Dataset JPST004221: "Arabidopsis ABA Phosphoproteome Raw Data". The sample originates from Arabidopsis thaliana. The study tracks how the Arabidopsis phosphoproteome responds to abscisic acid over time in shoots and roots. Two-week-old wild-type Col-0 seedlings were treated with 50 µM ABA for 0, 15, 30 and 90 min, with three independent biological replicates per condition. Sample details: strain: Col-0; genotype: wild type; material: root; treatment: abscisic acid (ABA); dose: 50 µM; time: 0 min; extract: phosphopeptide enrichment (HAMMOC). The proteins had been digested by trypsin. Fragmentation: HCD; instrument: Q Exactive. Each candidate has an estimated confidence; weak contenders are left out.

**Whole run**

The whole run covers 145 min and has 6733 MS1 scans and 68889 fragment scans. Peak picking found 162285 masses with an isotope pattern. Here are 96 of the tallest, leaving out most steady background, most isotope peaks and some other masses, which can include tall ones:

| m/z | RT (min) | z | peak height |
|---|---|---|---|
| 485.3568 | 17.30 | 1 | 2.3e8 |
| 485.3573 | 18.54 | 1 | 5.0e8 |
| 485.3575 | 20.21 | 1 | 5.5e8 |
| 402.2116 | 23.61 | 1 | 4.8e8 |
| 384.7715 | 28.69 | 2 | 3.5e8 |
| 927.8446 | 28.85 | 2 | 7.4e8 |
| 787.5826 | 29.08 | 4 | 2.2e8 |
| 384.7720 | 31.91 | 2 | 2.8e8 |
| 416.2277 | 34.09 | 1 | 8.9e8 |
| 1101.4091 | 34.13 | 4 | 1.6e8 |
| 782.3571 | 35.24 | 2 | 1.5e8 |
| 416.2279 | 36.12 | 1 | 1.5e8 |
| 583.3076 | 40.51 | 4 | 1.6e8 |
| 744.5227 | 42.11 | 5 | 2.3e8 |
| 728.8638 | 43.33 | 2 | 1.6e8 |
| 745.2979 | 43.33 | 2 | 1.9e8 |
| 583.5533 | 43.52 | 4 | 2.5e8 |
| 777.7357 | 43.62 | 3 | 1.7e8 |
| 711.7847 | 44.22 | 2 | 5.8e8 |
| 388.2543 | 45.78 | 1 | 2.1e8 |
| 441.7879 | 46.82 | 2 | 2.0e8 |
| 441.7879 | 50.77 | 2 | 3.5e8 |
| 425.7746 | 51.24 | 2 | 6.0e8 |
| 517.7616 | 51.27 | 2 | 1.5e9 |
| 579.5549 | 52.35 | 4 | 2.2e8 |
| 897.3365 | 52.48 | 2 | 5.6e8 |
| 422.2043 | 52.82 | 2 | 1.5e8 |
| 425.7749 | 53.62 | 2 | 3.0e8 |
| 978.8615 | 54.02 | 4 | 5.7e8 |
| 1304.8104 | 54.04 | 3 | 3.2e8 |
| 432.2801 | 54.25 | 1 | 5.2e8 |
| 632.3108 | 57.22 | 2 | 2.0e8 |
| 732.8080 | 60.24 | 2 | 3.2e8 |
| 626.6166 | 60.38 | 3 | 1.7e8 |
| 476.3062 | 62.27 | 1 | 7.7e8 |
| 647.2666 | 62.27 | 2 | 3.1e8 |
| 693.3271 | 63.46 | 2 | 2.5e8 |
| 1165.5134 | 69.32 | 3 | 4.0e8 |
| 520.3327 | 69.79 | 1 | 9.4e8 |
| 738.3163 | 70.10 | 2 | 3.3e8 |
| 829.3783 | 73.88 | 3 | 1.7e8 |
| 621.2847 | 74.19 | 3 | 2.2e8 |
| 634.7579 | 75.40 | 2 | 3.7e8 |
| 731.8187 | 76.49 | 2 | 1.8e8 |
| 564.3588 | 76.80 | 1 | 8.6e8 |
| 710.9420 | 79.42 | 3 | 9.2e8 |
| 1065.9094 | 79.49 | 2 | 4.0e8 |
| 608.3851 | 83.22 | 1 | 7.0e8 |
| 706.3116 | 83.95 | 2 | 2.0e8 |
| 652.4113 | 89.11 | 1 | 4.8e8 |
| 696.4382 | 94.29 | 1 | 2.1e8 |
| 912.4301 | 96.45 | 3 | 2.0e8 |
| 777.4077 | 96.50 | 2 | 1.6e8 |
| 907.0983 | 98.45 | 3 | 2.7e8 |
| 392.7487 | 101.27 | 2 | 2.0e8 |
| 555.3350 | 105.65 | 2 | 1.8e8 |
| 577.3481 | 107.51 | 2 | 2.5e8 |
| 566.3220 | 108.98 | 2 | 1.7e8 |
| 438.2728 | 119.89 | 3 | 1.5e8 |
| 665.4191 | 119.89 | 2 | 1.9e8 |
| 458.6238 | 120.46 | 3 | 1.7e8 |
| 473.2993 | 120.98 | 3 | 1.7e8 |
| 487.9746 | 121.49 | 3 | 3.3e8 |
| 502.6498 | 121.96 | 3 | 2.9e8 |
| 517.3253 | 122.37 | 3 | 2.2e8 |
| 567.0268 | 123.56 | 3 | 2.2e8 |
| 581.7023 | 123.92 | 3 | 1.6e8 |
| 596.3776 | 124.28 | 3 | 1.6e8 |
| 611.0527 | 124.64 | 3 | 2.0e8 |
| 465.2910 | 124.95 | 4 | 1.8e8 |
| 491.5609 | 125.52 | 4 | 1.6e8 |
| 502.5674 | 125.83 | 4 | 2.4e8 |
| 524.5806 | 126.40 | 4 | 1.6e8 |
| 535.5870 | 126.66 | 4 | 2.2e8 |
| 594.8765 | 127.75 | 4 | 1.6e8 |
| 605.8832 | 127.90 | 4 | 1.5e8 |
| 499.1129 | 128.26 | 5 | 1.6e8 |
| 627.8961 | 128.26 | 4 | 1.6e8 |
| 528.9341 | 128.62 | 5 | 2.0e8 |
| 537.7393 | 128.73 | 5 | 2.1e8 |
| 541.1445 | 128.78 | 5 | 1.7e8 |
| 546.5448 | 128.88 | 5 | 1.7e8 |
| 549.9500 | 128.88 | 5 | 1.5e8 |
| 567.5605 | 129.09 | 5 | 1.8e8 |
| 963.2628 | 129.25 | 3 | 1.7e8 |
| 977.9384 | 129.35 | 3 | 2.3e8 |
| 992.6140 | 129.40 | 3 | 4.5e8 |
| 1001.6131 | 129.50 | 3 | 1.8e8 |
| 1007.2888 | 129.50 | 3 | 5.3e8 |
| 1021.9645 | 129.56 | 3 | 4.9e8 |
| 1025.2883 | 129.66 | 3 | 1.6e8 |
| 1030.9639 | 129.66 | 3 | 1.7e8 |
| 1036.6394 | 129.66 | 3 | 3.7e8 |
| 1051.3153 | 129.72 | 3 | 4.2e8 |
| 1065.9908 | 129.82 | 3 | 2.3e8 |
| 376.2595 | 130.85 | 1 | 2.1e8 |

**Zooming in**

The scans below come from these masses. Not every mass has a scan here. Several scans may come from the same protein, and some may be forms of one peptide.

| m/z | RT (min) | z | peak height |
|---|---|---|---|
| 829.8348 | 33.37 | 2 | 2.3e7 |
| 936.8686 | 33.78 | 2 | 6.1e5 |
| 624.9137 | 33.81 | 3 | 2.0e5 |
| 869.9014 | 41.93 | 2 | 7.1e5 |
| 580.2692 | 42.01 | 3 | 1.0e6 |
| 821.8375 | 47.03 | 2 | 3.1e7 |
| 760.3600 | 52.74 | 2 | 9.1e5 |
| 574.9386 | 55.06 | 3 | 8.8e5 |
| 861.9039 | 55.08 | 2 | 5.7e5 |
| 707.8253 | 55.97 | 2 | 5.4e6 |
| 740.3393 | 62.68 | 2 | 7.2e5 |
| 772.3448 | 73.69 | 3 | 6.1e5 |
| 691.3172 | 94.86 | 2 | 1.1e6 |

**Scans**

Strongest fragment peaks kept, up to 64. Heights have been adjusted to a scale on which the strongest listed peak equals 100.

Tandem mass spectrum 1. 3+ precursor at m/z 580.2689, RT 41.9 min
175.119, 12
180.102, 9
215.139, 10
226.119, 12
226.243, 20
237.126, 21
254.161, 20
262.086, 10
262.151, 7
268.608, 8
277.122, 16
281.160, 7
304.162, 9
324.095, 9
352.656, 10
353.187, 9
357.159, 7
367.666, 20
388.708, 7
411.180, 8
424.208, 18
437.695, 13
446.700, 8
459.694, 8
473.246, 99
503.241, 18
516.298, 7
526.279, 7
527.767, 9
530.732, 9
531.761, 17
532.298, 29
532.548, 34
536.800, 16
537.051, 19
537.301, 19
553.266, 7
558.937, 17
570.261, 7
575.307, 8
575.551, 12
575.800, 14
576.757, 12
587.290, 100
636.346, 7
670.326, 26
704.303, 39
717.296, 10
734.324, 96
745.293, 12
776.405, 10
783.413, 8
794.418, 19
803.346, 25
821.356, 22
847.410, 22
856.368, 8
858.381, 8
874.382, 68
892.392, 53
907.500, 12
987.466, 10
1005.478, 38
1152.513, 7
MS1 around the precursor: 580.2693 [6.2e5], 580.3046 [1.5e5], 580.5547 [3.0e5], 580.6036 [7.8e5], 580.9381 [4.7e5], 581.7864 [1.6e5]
Fragment annotation: y1 175.119, y2 262.151, y4 473.246, y4 2+ 237.126, y5 587.290, y7 847.410, y7 2+ 424.208, b2 254.161, b6 734.324, b6 2+ 367.666, b7 821.356, b7 2+ 411.180, b8 892.392, b8 2+ 446.700, b9 1005.478, b9 2+ 503.241, b10 1152.513, b10 2+ 576.757, y5-NH3 570.261, y6-CH4SO 670.326, y7-CH4SO 783.413, b6-H3PO4 636.346, b6-NH3 717.296, b7-H2O 803.346, b8-H3PO4 794.418, b8-H2O 874.382, b8-H2O 2+ 437.695, b9-H3PO4 907.500, b9-H2O 987.466, b10-H3PO4 2+ 527.767, parent-CH4SO 3+ 558.937, internal-M[+15.9949]N 262.086
Shortlist: {"RPIT[+79.9663]ADSALM[+15.9949]NPNSR": "99%"}
Source protein: Clathrin heavy chain 1 (CHC1, Q0WNJ6)

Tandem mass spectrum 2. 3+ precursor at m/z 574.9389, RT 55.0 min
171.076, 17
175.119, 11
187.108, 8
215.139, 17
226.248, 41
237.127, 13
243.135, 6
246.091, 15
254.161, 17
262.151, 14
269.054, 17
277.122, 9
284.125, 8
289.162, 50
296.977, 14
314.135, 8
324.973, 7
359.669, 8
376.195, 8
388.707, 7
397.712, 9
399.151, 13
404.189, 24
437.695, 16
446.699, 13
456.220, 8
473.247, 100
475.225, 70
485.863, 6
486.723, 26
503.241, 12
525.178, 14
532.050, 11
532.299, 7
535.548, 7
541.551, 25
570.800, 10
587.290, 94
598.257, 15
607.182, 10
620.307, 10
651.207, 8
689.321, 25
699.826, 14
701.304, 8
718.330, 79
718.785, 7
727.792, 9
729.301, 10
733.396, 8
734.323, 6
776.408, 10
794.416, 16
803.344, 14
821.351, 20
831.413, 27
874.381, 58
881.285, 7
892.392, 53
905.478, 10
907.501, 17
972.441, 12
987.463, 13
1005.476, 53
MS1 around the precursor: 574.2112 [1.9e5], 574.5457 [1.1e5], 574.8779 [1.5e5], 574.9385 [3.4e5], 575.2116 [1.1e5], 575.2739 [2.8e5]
Compared with scan 1, the neutral mass is about 15.99 Da lighter. Shared peaks include scan 1's b8 2+, b9, b9 2+, y1, y2, y4, y4 2+ and y5. Moved by the same mass: that scan's y7 to 831.413.
Fragment annotation: y1 175.119, y2 262.151, y3 376.195, y4 473.247, y4 2+ 237.127, y5 587.290, y6 718.330, y6 2+ 359.669, y7 831.413, b2 254.161, b6 734.323, b7 821.351, b8 892.392, b8 2+ 446.699, b9 1005.476, b9 2+ 503.241, y4-NH3 456.220, y6-NH3 701.304, b7-H2O 803.344, b8-H3PO4 794.416, b8-H2O 874.381, b8-H3PO4 2+ 397.712, b8-H2O 2+ 437.695, b9-H3PO4 907.501, b9-H2O 987.463, internal-MN 246.091
Shortlist: {"RPIT[+79.9663]ADSALMNPNSR": "99%"}
Source protein: Clathrin heavy chain 1 (CHC1, Q0WNJ6)

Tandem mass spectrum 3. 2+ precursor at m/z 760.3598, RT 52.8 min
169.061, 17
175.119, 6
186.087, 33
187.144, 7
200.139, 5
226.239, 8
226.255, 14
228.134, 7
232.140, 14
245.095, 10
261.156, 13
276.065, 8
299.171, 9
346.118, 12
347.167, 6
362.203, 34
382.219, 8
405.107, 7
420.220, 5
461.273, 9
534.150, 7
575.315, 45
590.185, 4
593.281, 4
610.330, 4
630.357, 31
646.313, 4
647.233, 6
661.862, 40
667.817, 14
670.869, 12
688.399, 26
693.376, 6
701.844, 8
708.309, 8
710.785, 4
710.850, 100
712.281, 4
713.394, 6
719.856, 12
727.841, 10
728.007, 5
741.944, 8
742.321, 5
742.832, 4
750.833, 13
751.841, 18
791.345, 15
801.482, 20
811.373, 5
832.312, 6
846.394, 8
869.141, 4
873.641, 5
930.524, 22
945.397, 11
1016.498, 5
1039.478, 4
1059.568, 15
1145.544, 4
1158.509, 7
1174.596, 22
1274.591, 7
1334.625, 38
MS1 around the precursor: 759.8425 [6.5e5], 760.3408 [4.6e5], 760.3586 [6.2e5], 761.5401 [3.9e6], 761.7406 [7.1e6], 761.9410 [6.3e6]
Fragment annotation: y2 261.156, y3 362.203, y4 461.273, y5 575.315, y6 688.399, y7 801.482, y8 930.524, y9 1059.568, y10 1174.596, y11 1334.625, y11 2+ 667.817, b2 186.087, b3 346.118, b5 590.185, b7 832.312, b8 945.397, b10 1158.509, b2-NH3 169.061, parent-NH3 2+ 751.841, internal-IN-CO 200.139, internal-IN 228.134, internal-C[+57.0215]D 276.065, internal-C[+57.0215]DE 405.107, internal-C[+57.0215]DEE 534.150
Shortlist: {"GQC[+57.0215]DEELINVTNK": "99%"}
Source protein: Clathrin heavy chain 1 (CHC1, Q0WNJ6) (or a close relative)

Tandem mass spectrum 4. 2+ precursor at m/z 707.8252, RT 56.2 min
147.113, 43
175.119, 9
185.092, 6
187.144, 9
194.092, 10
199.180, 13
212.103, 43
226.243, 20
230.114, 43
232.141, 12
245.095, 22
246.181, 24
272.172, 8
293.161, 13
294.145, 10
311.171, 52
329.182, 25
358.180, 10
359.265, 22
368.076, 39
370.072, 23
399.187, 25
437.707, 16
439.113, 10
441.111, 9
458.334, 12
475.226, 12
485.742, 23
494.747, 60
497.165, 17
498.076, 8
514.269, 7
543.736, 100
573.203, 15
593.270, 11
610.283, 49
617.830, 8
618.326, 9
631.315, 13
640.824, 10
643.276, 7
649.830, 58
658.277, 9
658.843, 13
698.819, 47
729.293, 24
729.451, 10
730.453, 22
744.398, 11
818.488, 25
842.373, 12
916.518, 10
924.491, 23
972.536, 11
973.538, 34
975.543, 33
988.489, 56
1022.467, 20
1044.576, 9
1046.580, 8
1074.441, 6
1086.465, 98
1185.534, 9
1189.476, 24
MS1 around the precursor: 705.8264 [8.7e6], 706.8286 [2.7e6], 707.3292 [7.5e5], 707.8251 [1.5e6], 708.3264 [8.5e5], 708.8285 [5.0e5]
Fragment annotation: y1 175.119, y2 232.141, y5 573.203, y7 729.293, y8 842.373, y10 1086.465, y10 2+ 543.736, y11 1185.534, y11 2+ 593.270, b2 230.114, b3 329.182, y5-H3PO4 475.226, y7-H3PO4 631.315, y8-H3PO4 744.398, y10-H3PO4 988.489, y10-CH4SO 1022.467, y10-H3PO4 2+ 494.747, b2-H2O 212.103, b3-H2O 311.171, parent-H2O 2+ 698.819, internal-PM[+15.9949] 245.095, internal-PM[+15.9949]L 358.180, internal-PM[+15.9949]LGV 514.269
Shortlist: {"QTVPM[+15.9949]LGVS[+79.9663]SSGR": "40%", "QTVPM[+15.9949]LGVSSS[+79.9663]GR": "30%", "QTVPM[+15.9949]LGVSS[+79.9663]SGR": "25%"}
Source protein: hypothetical protein (AT9943_LOCUS5100, A0A7G2E3X2)

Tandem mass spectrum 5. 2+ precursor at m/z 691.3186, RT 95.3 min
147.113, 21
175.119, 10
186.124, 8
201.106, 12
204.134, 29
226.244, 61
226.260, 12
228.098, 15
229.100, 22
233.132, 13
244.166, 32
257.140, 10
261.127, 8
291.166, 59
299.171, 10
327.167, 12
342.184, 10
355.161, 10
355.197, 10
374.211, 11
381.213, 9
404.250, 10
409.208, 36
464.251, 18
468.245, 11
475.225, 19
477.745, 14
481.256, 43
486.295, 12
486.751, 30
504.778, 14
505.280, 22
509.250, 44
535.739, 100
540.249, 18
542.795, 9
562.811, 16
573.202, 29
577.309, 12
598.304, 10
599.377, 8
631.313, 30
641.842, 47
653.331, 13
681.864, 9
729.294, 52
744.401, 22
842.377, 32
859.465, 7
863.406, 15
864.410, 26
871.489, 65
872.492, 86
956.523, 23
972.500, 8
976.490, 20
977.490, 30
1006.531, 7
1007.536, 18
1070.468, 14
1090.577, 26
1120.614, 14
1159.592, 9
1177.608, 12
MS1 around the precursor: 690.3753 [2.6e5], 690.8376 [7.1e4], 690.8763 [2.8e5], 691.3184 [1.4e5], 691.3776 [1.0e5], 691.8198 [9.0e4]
Fragment annotation: y1 175.119, y5 573.202, y7 729.294, y8 842.377, y10 1070.468, y10 2+ 535.739, b4 409.208, b5 540.249, b6 653.331, y5-H3PO4 475.225, y7-H3PO4 631.313, y8-H3PO4 744.401, y10-H3PO4 972.500, y10-H3PO4 2+ 486.751, a4 381.213, internal-PML 342.184
Shortlist: {"[-17.0265]-QTVPMLGVS[+79.9663]SSGR": "40%", "[-17.0265]-QTVPMLGVSSS[+79.9663]GR": "25%", "[-17.0265]-QTVPMLGVSS[+79.9663]SGR": "25%"}
Source protein: hypothetical protein (AT9943_LOCUS5100, A0A7G2E3X2)

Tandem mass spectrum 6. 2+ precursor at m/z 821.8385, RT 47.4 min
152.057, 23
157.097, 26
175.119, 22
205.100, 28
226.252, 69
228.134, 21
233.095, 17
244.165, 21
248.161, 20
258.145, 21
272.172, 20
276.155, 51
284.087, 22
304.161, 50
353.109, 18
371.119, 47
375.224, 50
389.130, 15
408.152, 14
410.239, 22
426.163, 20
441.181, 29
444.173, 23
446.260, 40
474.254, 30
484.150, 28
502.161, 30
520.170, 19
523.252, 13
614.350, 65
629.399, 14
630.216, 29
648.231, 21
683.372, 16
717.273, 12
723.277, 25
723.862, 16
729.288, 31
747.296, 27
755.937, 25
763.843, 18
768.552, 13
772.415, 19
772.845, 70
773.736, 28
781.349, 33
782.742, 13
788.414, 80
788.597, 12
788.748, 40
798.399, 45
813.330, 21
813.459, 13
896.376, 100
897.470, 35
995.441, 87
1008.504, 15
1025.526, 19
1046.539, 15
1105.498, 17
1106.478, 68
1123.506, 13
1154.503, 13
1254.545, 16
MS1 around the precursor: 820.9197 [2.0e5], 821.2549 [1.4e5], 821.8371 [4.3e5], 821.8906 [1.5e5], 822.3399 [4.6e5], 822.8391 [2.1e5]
Fragment annotation: y2 276.155, y3 375.224, y4 446.260, y6 614.350, y7 781.349, y8 896.376, y9 995.441, y10 1123.506, y11 1254.545, b4 389.130, b5 520.170, b6 648.231, b7 747.296, y2-H2O 258.145, y7-H3PO4 683.372, y8-H3PO4 798.399, y9-H3PO4 897.470, y10-H3PO4 1025.526, y10-H2O 1105.498, y10-NH3 1106.478, b3-H2O 284.087, b4-H2O 371.119, b5-H2O 502.161, b6-H2O 630.216, b7-H2O 729.288, parent-H3PO4 2+ 772.845, parent-NH3 2+ 813.330, internal-QV 228.134
Shortlist: {"EGDSMQVDS[+79.9663]PAAVEK": "99%"}
Source protein: 26S proteasome non-ATPase regulatory subunit 1 homolog A (RPN2A, O48844)

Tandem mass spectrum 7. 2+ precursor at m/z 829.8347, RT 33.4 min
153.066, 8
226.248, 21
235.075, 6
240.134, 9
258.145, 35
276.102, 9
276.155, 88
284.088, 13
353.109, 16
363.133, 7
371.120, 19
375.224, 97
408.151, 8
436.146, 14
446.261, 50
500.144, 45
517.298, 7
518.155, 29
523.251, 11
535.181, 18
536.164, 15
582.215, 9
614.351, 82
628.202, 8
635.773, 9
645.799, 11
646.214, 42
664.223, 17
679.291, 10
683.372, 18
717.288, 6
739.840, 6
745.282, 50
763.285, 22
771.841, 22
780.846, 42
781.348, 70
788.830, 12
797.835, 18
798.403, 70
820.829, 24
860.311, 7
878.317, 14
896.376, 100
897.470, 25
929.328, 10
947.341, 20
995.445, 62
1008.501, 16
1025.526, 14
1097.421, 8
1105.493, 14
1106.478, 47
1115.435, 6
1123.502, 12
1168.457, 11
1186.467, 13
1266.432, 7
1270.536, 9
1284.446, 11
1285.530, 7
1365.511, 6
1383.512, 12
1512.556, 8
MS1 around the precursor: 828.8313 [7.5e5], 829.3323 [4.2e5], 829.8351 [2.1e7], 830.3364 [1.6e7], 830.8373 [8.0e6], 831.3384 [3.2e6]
Against scan 6, this peptide measures about 15.99 Da heavier. Recurring here: scan 6's y2, y3, y4, y6, y7, y8, y9 and y10. Shifted by that mass: that scan's b5 to 536.164, b6 to 664.223, b7 to 763.285, y11 to 1270.536.
Fragment annotation: y2 276.155, y3 375.224, y4 446.261, y5 517.298, y6 614.351, y7 781.348, y8 896.376, y9 995.445, y10 1123.502, y11 1270.536, y11 2+ 635.773, y12 2+ 679.291, b5 536.164, b6 664.223, b7 763.285, b8 878.317, b12 1284.446, b13 1383.512, b14 1512.556, y2-H2O 258.145, y7-H3PO4 683.372, y8-H3PO4 798.403, y9-H3PO4 897.470, y10-H3PO4 1025.526, y10-H2O 1105.493, y10-NH3 1106.478, b3-H2O 284.088, b4-H2O 371.120, b5-H2O 518.155, b6-H2O 646.214, b7-H2O 745.282, b8-H2O 860.311, b9-H3PO4 947.341, b11-H3PO4 1115.435, b12-H3PO4 1186.467, b12-H2O 1266.432, b13-H3PO4 1285.530, b13-H2O 1365.511, parent-H3PO4 2+ 780.846, parent-CH4SO 2+ 797.835, parent-H2O 2+ 820.829, internal-SM[+15.9949] 235.075, internal-PAA 240.134, internal-M[+15.9949]Q 276.102, internal-SM[+15.9949]Q 363.133
Shortlist: {"EGDSM[+15.9949]QVDS[+79.9663]PAAVEK": "99%"}
Source protein: 26S proteasome non-ATPase regulatory subunit 1 homolog A (RPN2A, O48844)

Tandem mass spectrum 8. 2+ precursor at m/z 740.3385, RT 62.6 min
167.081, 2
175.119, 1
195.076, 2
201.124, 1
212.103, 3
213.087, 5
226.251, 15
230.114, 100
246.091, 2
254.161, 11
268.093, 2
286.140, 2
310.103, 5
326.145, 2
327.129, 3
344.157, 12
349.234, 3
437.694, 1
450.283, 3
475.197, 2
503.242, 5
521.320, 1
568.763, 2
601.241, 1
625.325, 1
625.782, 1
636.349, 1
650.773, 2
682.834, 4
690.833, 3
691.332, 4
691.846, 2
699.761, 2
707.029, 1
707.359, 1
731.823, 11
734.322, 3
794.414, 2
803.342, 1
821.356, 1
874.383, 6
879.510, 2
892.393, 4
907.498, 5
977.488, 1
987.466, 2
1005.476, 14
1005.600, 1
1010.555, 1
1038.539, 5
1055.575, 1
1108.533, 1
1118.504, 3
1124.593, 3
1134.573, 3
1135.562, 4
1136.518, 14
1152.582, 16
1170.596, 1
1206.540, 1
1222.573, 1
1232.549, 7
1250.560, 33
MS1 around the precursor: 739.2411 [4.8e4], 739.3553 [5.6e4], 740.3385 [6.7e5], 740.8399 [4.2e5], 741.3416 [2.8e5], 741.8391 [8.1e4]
Compared with scan 2, this peptide measures about 243.13 Da lighter. Shared peaks include scan 2's b2, b6, b7, b8, b9 and b9 2+. Shifted by that mass: scan 2's y4 to 230.114 (y2 here), y5 to 344.157 (y3 here), y6 to 475.197 (y4 here).
Fragment annotation: y2 230.114, y3 344.157, y4 475.197, b2 254.161, b6 734.322, b7 821.356, b8 892.393, b9 1005.476, b9 2+ 503.242, b10 1136.518, b10 2+ 568.763, b11 1250.560, b11 2+ 625.782, y2-H2O 212.103, y2-NH3 213.087, y3-H2O 326.145, y3-NH3 327.129, b3-H2O 349.234, b4-H3PO4 450.283, b5-H3PO4 521.320, b6-H3PO4 636.349, b7-H2O 803.342, b8-H3PO4 794.414, b8-H2O 874.383, b8-H2O 2+ 437.694, b9-H3PO4 907.498, b9-H2O 987.466, b10-H3PO4 1038.539, b10-H2O 1118.504, b11-H3PO4 1152.582, b11-H2O 1232.549, b12-H3PO4 2+ 625.325, a9 977.488, a11 1222.573, parent-NH3 2+ 731.823, internal-MN 246.091
Shortlist: {"RPIT[+79.9663]ADSALMNPN": "99%"}
Source protein: Clathrin heavy chain 1 (CHC1, Q0WNJ6) (or a close relative)

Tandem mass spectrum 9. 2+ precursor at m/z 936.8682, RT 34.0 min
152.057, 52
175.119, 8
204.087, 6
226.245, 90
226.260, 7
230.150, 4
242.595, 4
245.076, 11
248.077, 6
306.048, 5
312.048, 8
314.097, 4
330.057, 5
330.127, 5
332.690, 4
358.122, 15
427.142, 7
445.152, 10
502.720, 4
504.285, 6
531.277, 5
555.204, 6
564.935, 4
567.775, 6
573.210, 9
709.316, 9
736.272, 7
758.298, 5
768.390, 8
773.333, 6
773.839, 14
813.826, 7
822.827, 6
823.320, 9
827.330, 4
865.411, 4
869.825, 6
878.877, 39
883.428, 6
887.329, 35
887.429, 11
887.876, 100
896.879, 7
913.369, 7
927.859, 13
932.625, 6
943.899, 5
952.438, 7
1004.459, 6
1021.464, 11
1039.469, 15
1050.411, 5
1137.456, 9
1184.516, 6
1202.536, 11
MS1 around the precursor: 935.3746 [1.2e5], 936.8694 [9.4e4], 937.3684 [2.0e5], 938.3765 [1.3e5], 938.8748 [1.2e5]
Fragment annotation: y1 175.119, y4 504.285, y6 768.390, y7 883.428, y8 1050.411, y9 1137.456, y12 2+ 758.298, y13 2+ 822.827, b3 358.122, b4 445.152, b5 573.210, b6 736.272, b7 823.320, y7-H2O 865.411, y8-H3PO4 952.438, y9-H3PO4 1039.469, y10-H3PO4 1202.536, y12-H3PO4 2+ 709.316, y13-H3PO4 2+ 773.839, y13-H2O 2+ 813.826, b4-H2O 427.142, b5-H2O 555.204, a3 330.127, parent-H3PO4 2+ 887.876, parent-H2O 2+ 927.859, internal-DE 245.076
Shortlist: {"[+42.0106]-ADESQYSS[+79.9663]DTYSNKR": "95%"}
Source protein: K Homology domain-containing protein (C24_LOCUS8841, A0A5S9X187)

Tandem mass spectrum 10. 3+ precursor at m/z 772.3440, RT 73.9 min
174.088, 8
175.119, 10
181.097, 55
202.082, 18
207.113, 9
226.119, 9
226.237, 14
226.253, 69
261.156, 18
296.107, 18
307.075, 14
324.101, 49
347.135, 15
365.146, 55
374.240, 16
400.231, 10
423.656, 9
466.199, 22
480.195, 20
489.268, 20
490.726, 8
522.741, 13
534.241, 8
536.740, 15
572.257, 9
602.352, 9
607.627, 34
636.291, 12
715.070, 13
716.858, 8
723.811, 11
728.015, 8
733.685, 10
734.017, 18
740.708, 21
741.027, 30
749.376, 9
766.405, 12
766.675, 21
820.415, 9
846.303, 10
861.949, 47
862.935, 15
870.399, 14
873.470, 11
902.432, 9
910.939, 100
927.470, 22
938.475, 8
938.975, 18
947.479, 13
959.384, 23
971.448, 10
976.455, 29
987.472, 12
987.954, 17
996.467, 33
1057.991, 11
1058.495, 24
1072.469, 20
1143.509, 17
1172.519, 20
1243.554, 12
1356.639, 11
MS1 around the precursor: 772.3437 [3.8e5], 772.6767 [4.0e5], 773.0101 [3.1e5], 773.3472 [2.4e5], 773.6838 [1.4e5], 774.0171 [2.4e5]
Fragment annotation: y2 261.156, y3 374.240, y4 489.268, y5 602.352, y7 870.399, y8 971.448, y10 1172.519, y11 1243.554, y12 1356.639, y17 2+ 996.467, b2 324.101, b6 846.303, b6 2+ 423.656, b7 959.384, b7 2+ 480.195, b8 1072.469, b8 2+ 536.740, b9 1143.509, b9 2+ 572.257, y8-H3PO4 873.470, y9-H2O 2+ 534.241, y17-H3PO4 2+ 947.479, y17-H2O 2+ 987.472, y17-NH3 2+ 987.954, a2 296.107, parent-NH3 3+ 766.675, internal-PQHC[+57.0215]I 636.291, internal-PQHC[+57.0215]IL 749.376
Shortlist: {"YC[+57.0215]PQHC[+57.0215]ILASNTS[+79.9663]TIDLNK": "75%", "YC[+57.0215]PQHC[+57.0215]ILASNTST[+79.9663]IDLNK": "20%"}
Source protein: Peroxisomal fatty acid beta-oxidation multifunctional protein MFP2 (MFP2, Q9ZPI5)

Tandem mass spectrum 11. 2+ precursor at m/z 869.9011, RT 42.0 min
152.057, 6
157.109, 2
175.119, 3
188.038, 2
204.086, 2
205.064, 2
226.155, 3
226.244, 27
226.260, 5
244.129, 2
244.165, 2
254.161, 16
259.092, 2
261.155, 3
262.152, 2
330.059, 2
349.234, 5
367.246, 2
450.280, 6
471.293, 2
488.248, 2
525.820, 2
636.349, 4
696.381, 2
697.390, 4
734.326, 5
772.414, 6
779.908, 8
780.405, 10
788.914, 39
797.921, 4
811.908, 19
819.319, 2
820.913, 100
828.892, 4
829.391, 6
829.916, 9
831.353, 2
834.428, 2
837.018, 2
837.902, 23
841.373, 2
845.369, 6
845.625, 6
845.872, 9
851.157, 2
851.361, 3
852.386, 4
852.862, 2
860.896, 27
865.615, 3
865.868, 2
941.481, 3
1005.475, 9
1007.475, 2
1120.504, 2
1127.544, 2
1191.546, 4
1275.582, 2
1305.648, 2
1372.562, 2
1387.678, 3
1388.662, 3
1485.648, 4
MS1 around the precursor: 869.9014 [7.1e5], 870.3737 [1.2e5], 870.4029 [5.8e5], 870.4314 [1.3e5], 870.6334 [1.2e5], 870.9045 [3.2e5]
Same neutral mass as scan 1, in a different charge state and at about the same time. The peaks in common include that scan's b2, b6, b9, y1 and y2.
Fragment annotation: y1 175.119, y2 262.152, y10 1120.504, y11 1191.546, y12 1372.562, y13 1485.648, b2 254.161, b3 367.246, b6 734.326, b9 1005.475, y1-H2O 157.109, y9-CH4SO 941.481, y11-CH4SO 1127.544, y13-H3PO4 1387.678, b3-H2O 349.234, b4-H3PO4 450.280, b6-H3PO4 636.349, parent-H3PO4 2+ 820.913, parent-CH4SO 2+ 837.902, parent-H2O 2+ 860.896
Shortlist: {"RPIT[+79.9663]ADSALM[+15.9949]NPNSR": "98%"}
Source protein: Clathrin heavy chain 1 (CHC1, Q0WNJ6)

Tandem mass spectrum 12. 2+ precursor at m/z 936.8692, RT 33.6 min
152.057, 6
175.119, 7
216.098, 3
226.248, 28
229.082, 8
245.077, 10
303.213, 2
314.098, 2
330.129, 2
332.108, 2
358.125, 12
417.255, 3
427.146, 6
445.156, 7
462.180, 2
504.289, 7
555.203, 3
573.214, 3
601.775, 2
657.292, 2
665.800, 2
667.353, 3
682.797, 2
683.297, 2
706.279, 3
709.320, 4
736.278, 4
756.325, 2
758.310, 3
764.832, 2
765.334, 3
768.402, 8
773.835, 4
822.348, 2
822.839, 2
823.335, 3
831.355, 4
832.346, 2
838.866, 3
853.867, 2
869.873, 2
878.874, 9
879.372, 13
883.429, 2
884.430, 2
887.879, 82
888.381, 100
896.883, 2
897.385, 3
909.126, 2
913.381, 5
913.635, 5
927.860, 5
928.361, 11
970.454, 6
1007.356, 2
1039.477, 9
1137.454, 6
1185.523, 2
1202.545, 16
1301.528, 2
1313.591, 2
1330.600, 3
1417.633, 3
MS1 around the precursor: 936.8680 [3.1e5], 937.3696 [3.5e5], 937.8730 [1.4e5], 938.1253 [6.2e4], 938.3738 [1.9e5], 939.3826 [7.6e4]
The same precursor as scan 9 and at about the same time. A modification may sit on another residue here, which would move the fragments between the two sites. Shared peaks include that scan's b6, y1, y4, y6, y7, y9, y12 2+ and y13 2+.
Fragment annotation: y1 175.119, y2 303.213, y3 417.255, y4 504.289, y5 667.353, y6 768.402, y7 883.429, y8 970.454, y9 1137.454, y12 2+ 758.310, y13 2+ 822.839, b2 229.082, b3 358.125, b4 445.156, b5 573.214, b6 736.278, y9-H3PO4 1039.477, y10-H3PO4 1202.545, y10-H3PO4 2+ 601.775, y11-H3PO4 1330.600, y11-H3PO4 2+ 665.800, y11-NH3 2+ 706.279, y12-H3PO4 1417.633, y12-H3PO4 2+ 709.320, y13-H3PO4 2+ 773.835, y14-H3PO4 2+ 831.355, b4-H2O 427.146, b5-H2O 555.203, b9-H3PO4 1007.356, a3 330.129, parent-H3PO4 2+ 887.879, parent-H2O 2+ 927.860, parent-NH3 2+ 928.361, internal-SQ 216.098, internal-DE 245.077, internal-DES-H2O 314.098, internal-DES 332.108, y13 2+ M+1 823.335, y7 M+1 884.430, parent-H3PO4 2+ M+1 888.381
Shortlist: {"[+42.0106]-ADESQYS[+79.9663]SDTYSNKR": "95%"}
Source protein: K Homology domain-containing protein (C24_LOCUS8841, A0A5S9X187)

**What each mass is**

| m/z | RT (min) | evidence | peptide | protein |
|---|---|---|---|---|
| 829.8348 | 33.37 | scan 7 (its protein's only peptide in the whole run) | EGDSM[+15.9949]QVDS[+79.9663]PAAVEK | RPN2A (rests on one peptide) |
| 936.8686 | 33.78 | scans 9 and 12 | [+42.0106]-ADESQYS[+79.9663]SDTYSNKR | K Homology domain-containing protein (A0A5S9X187) |
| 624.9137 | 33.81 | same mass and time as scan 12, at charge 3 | [+42.0106]-ADESQYS[+79.9663]SDTYSNKR | K Homology domain-containing protein (A0A5S9X187) |
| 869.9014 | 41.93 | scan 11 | RPIT[+79.9663]ADSALM[+15.9949]NPNSR | CHC1 |
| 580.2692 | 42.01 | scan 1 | RPIT[+79.9663]ADSALM[+15.9949]NPNSR | CHC1 |
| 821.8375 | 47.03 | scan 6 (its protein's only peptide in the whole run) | EGDSMQVDS[+79.9663]PAAVEK | RPN2A (rests on one peptide) |
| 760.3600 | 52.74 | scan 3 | GQC[+57.0215]DEELINVTNK | CHC1 (or a close relative) |
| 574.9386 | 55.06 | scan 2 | RPIT[+79.9663]ADSALMNPNSR | CHC1 |
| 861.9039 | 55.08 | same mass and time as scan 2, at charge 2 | RPIT[+79.9663]ADSALMNPNSR | CHC1 |
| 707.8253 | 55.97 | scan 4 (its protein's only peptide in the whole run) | QTVPM[+15.9949]LGVS[+79.9663]SSGR (site uncertain) | hypothetical protein (A0A7G2E3X2) (rests on one peptide) |
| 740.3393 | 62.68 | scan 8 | RPIT[+79.9663]ADSALMNPN | CHC1 (or a close relative) |
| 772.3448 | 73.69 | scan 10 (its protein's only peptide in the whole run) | YC[+57.0215]PQHC[+57.0215]ILASNTS[+79.9663]TIDLNK (site uncertain) | MFP2 (rests on one peptide) |
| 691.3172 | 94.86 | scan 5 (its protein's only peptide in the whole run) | [-17.0265]-QTVPMLGVS[+79.9663]SSGR (site uncertain) | hypothetical protein (A0A7G2E3X2) (rests on one peptide) |

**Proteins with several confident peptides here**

- Scans 1, 2, 3, 8 and 11: 3 peptides of Clathrin heavy chain 1 (CHC1, Q0WNJ6). These scans cover residues 64-78 and 938-950 of its 1705 residues. 2 of the peptides could also come from a close relative.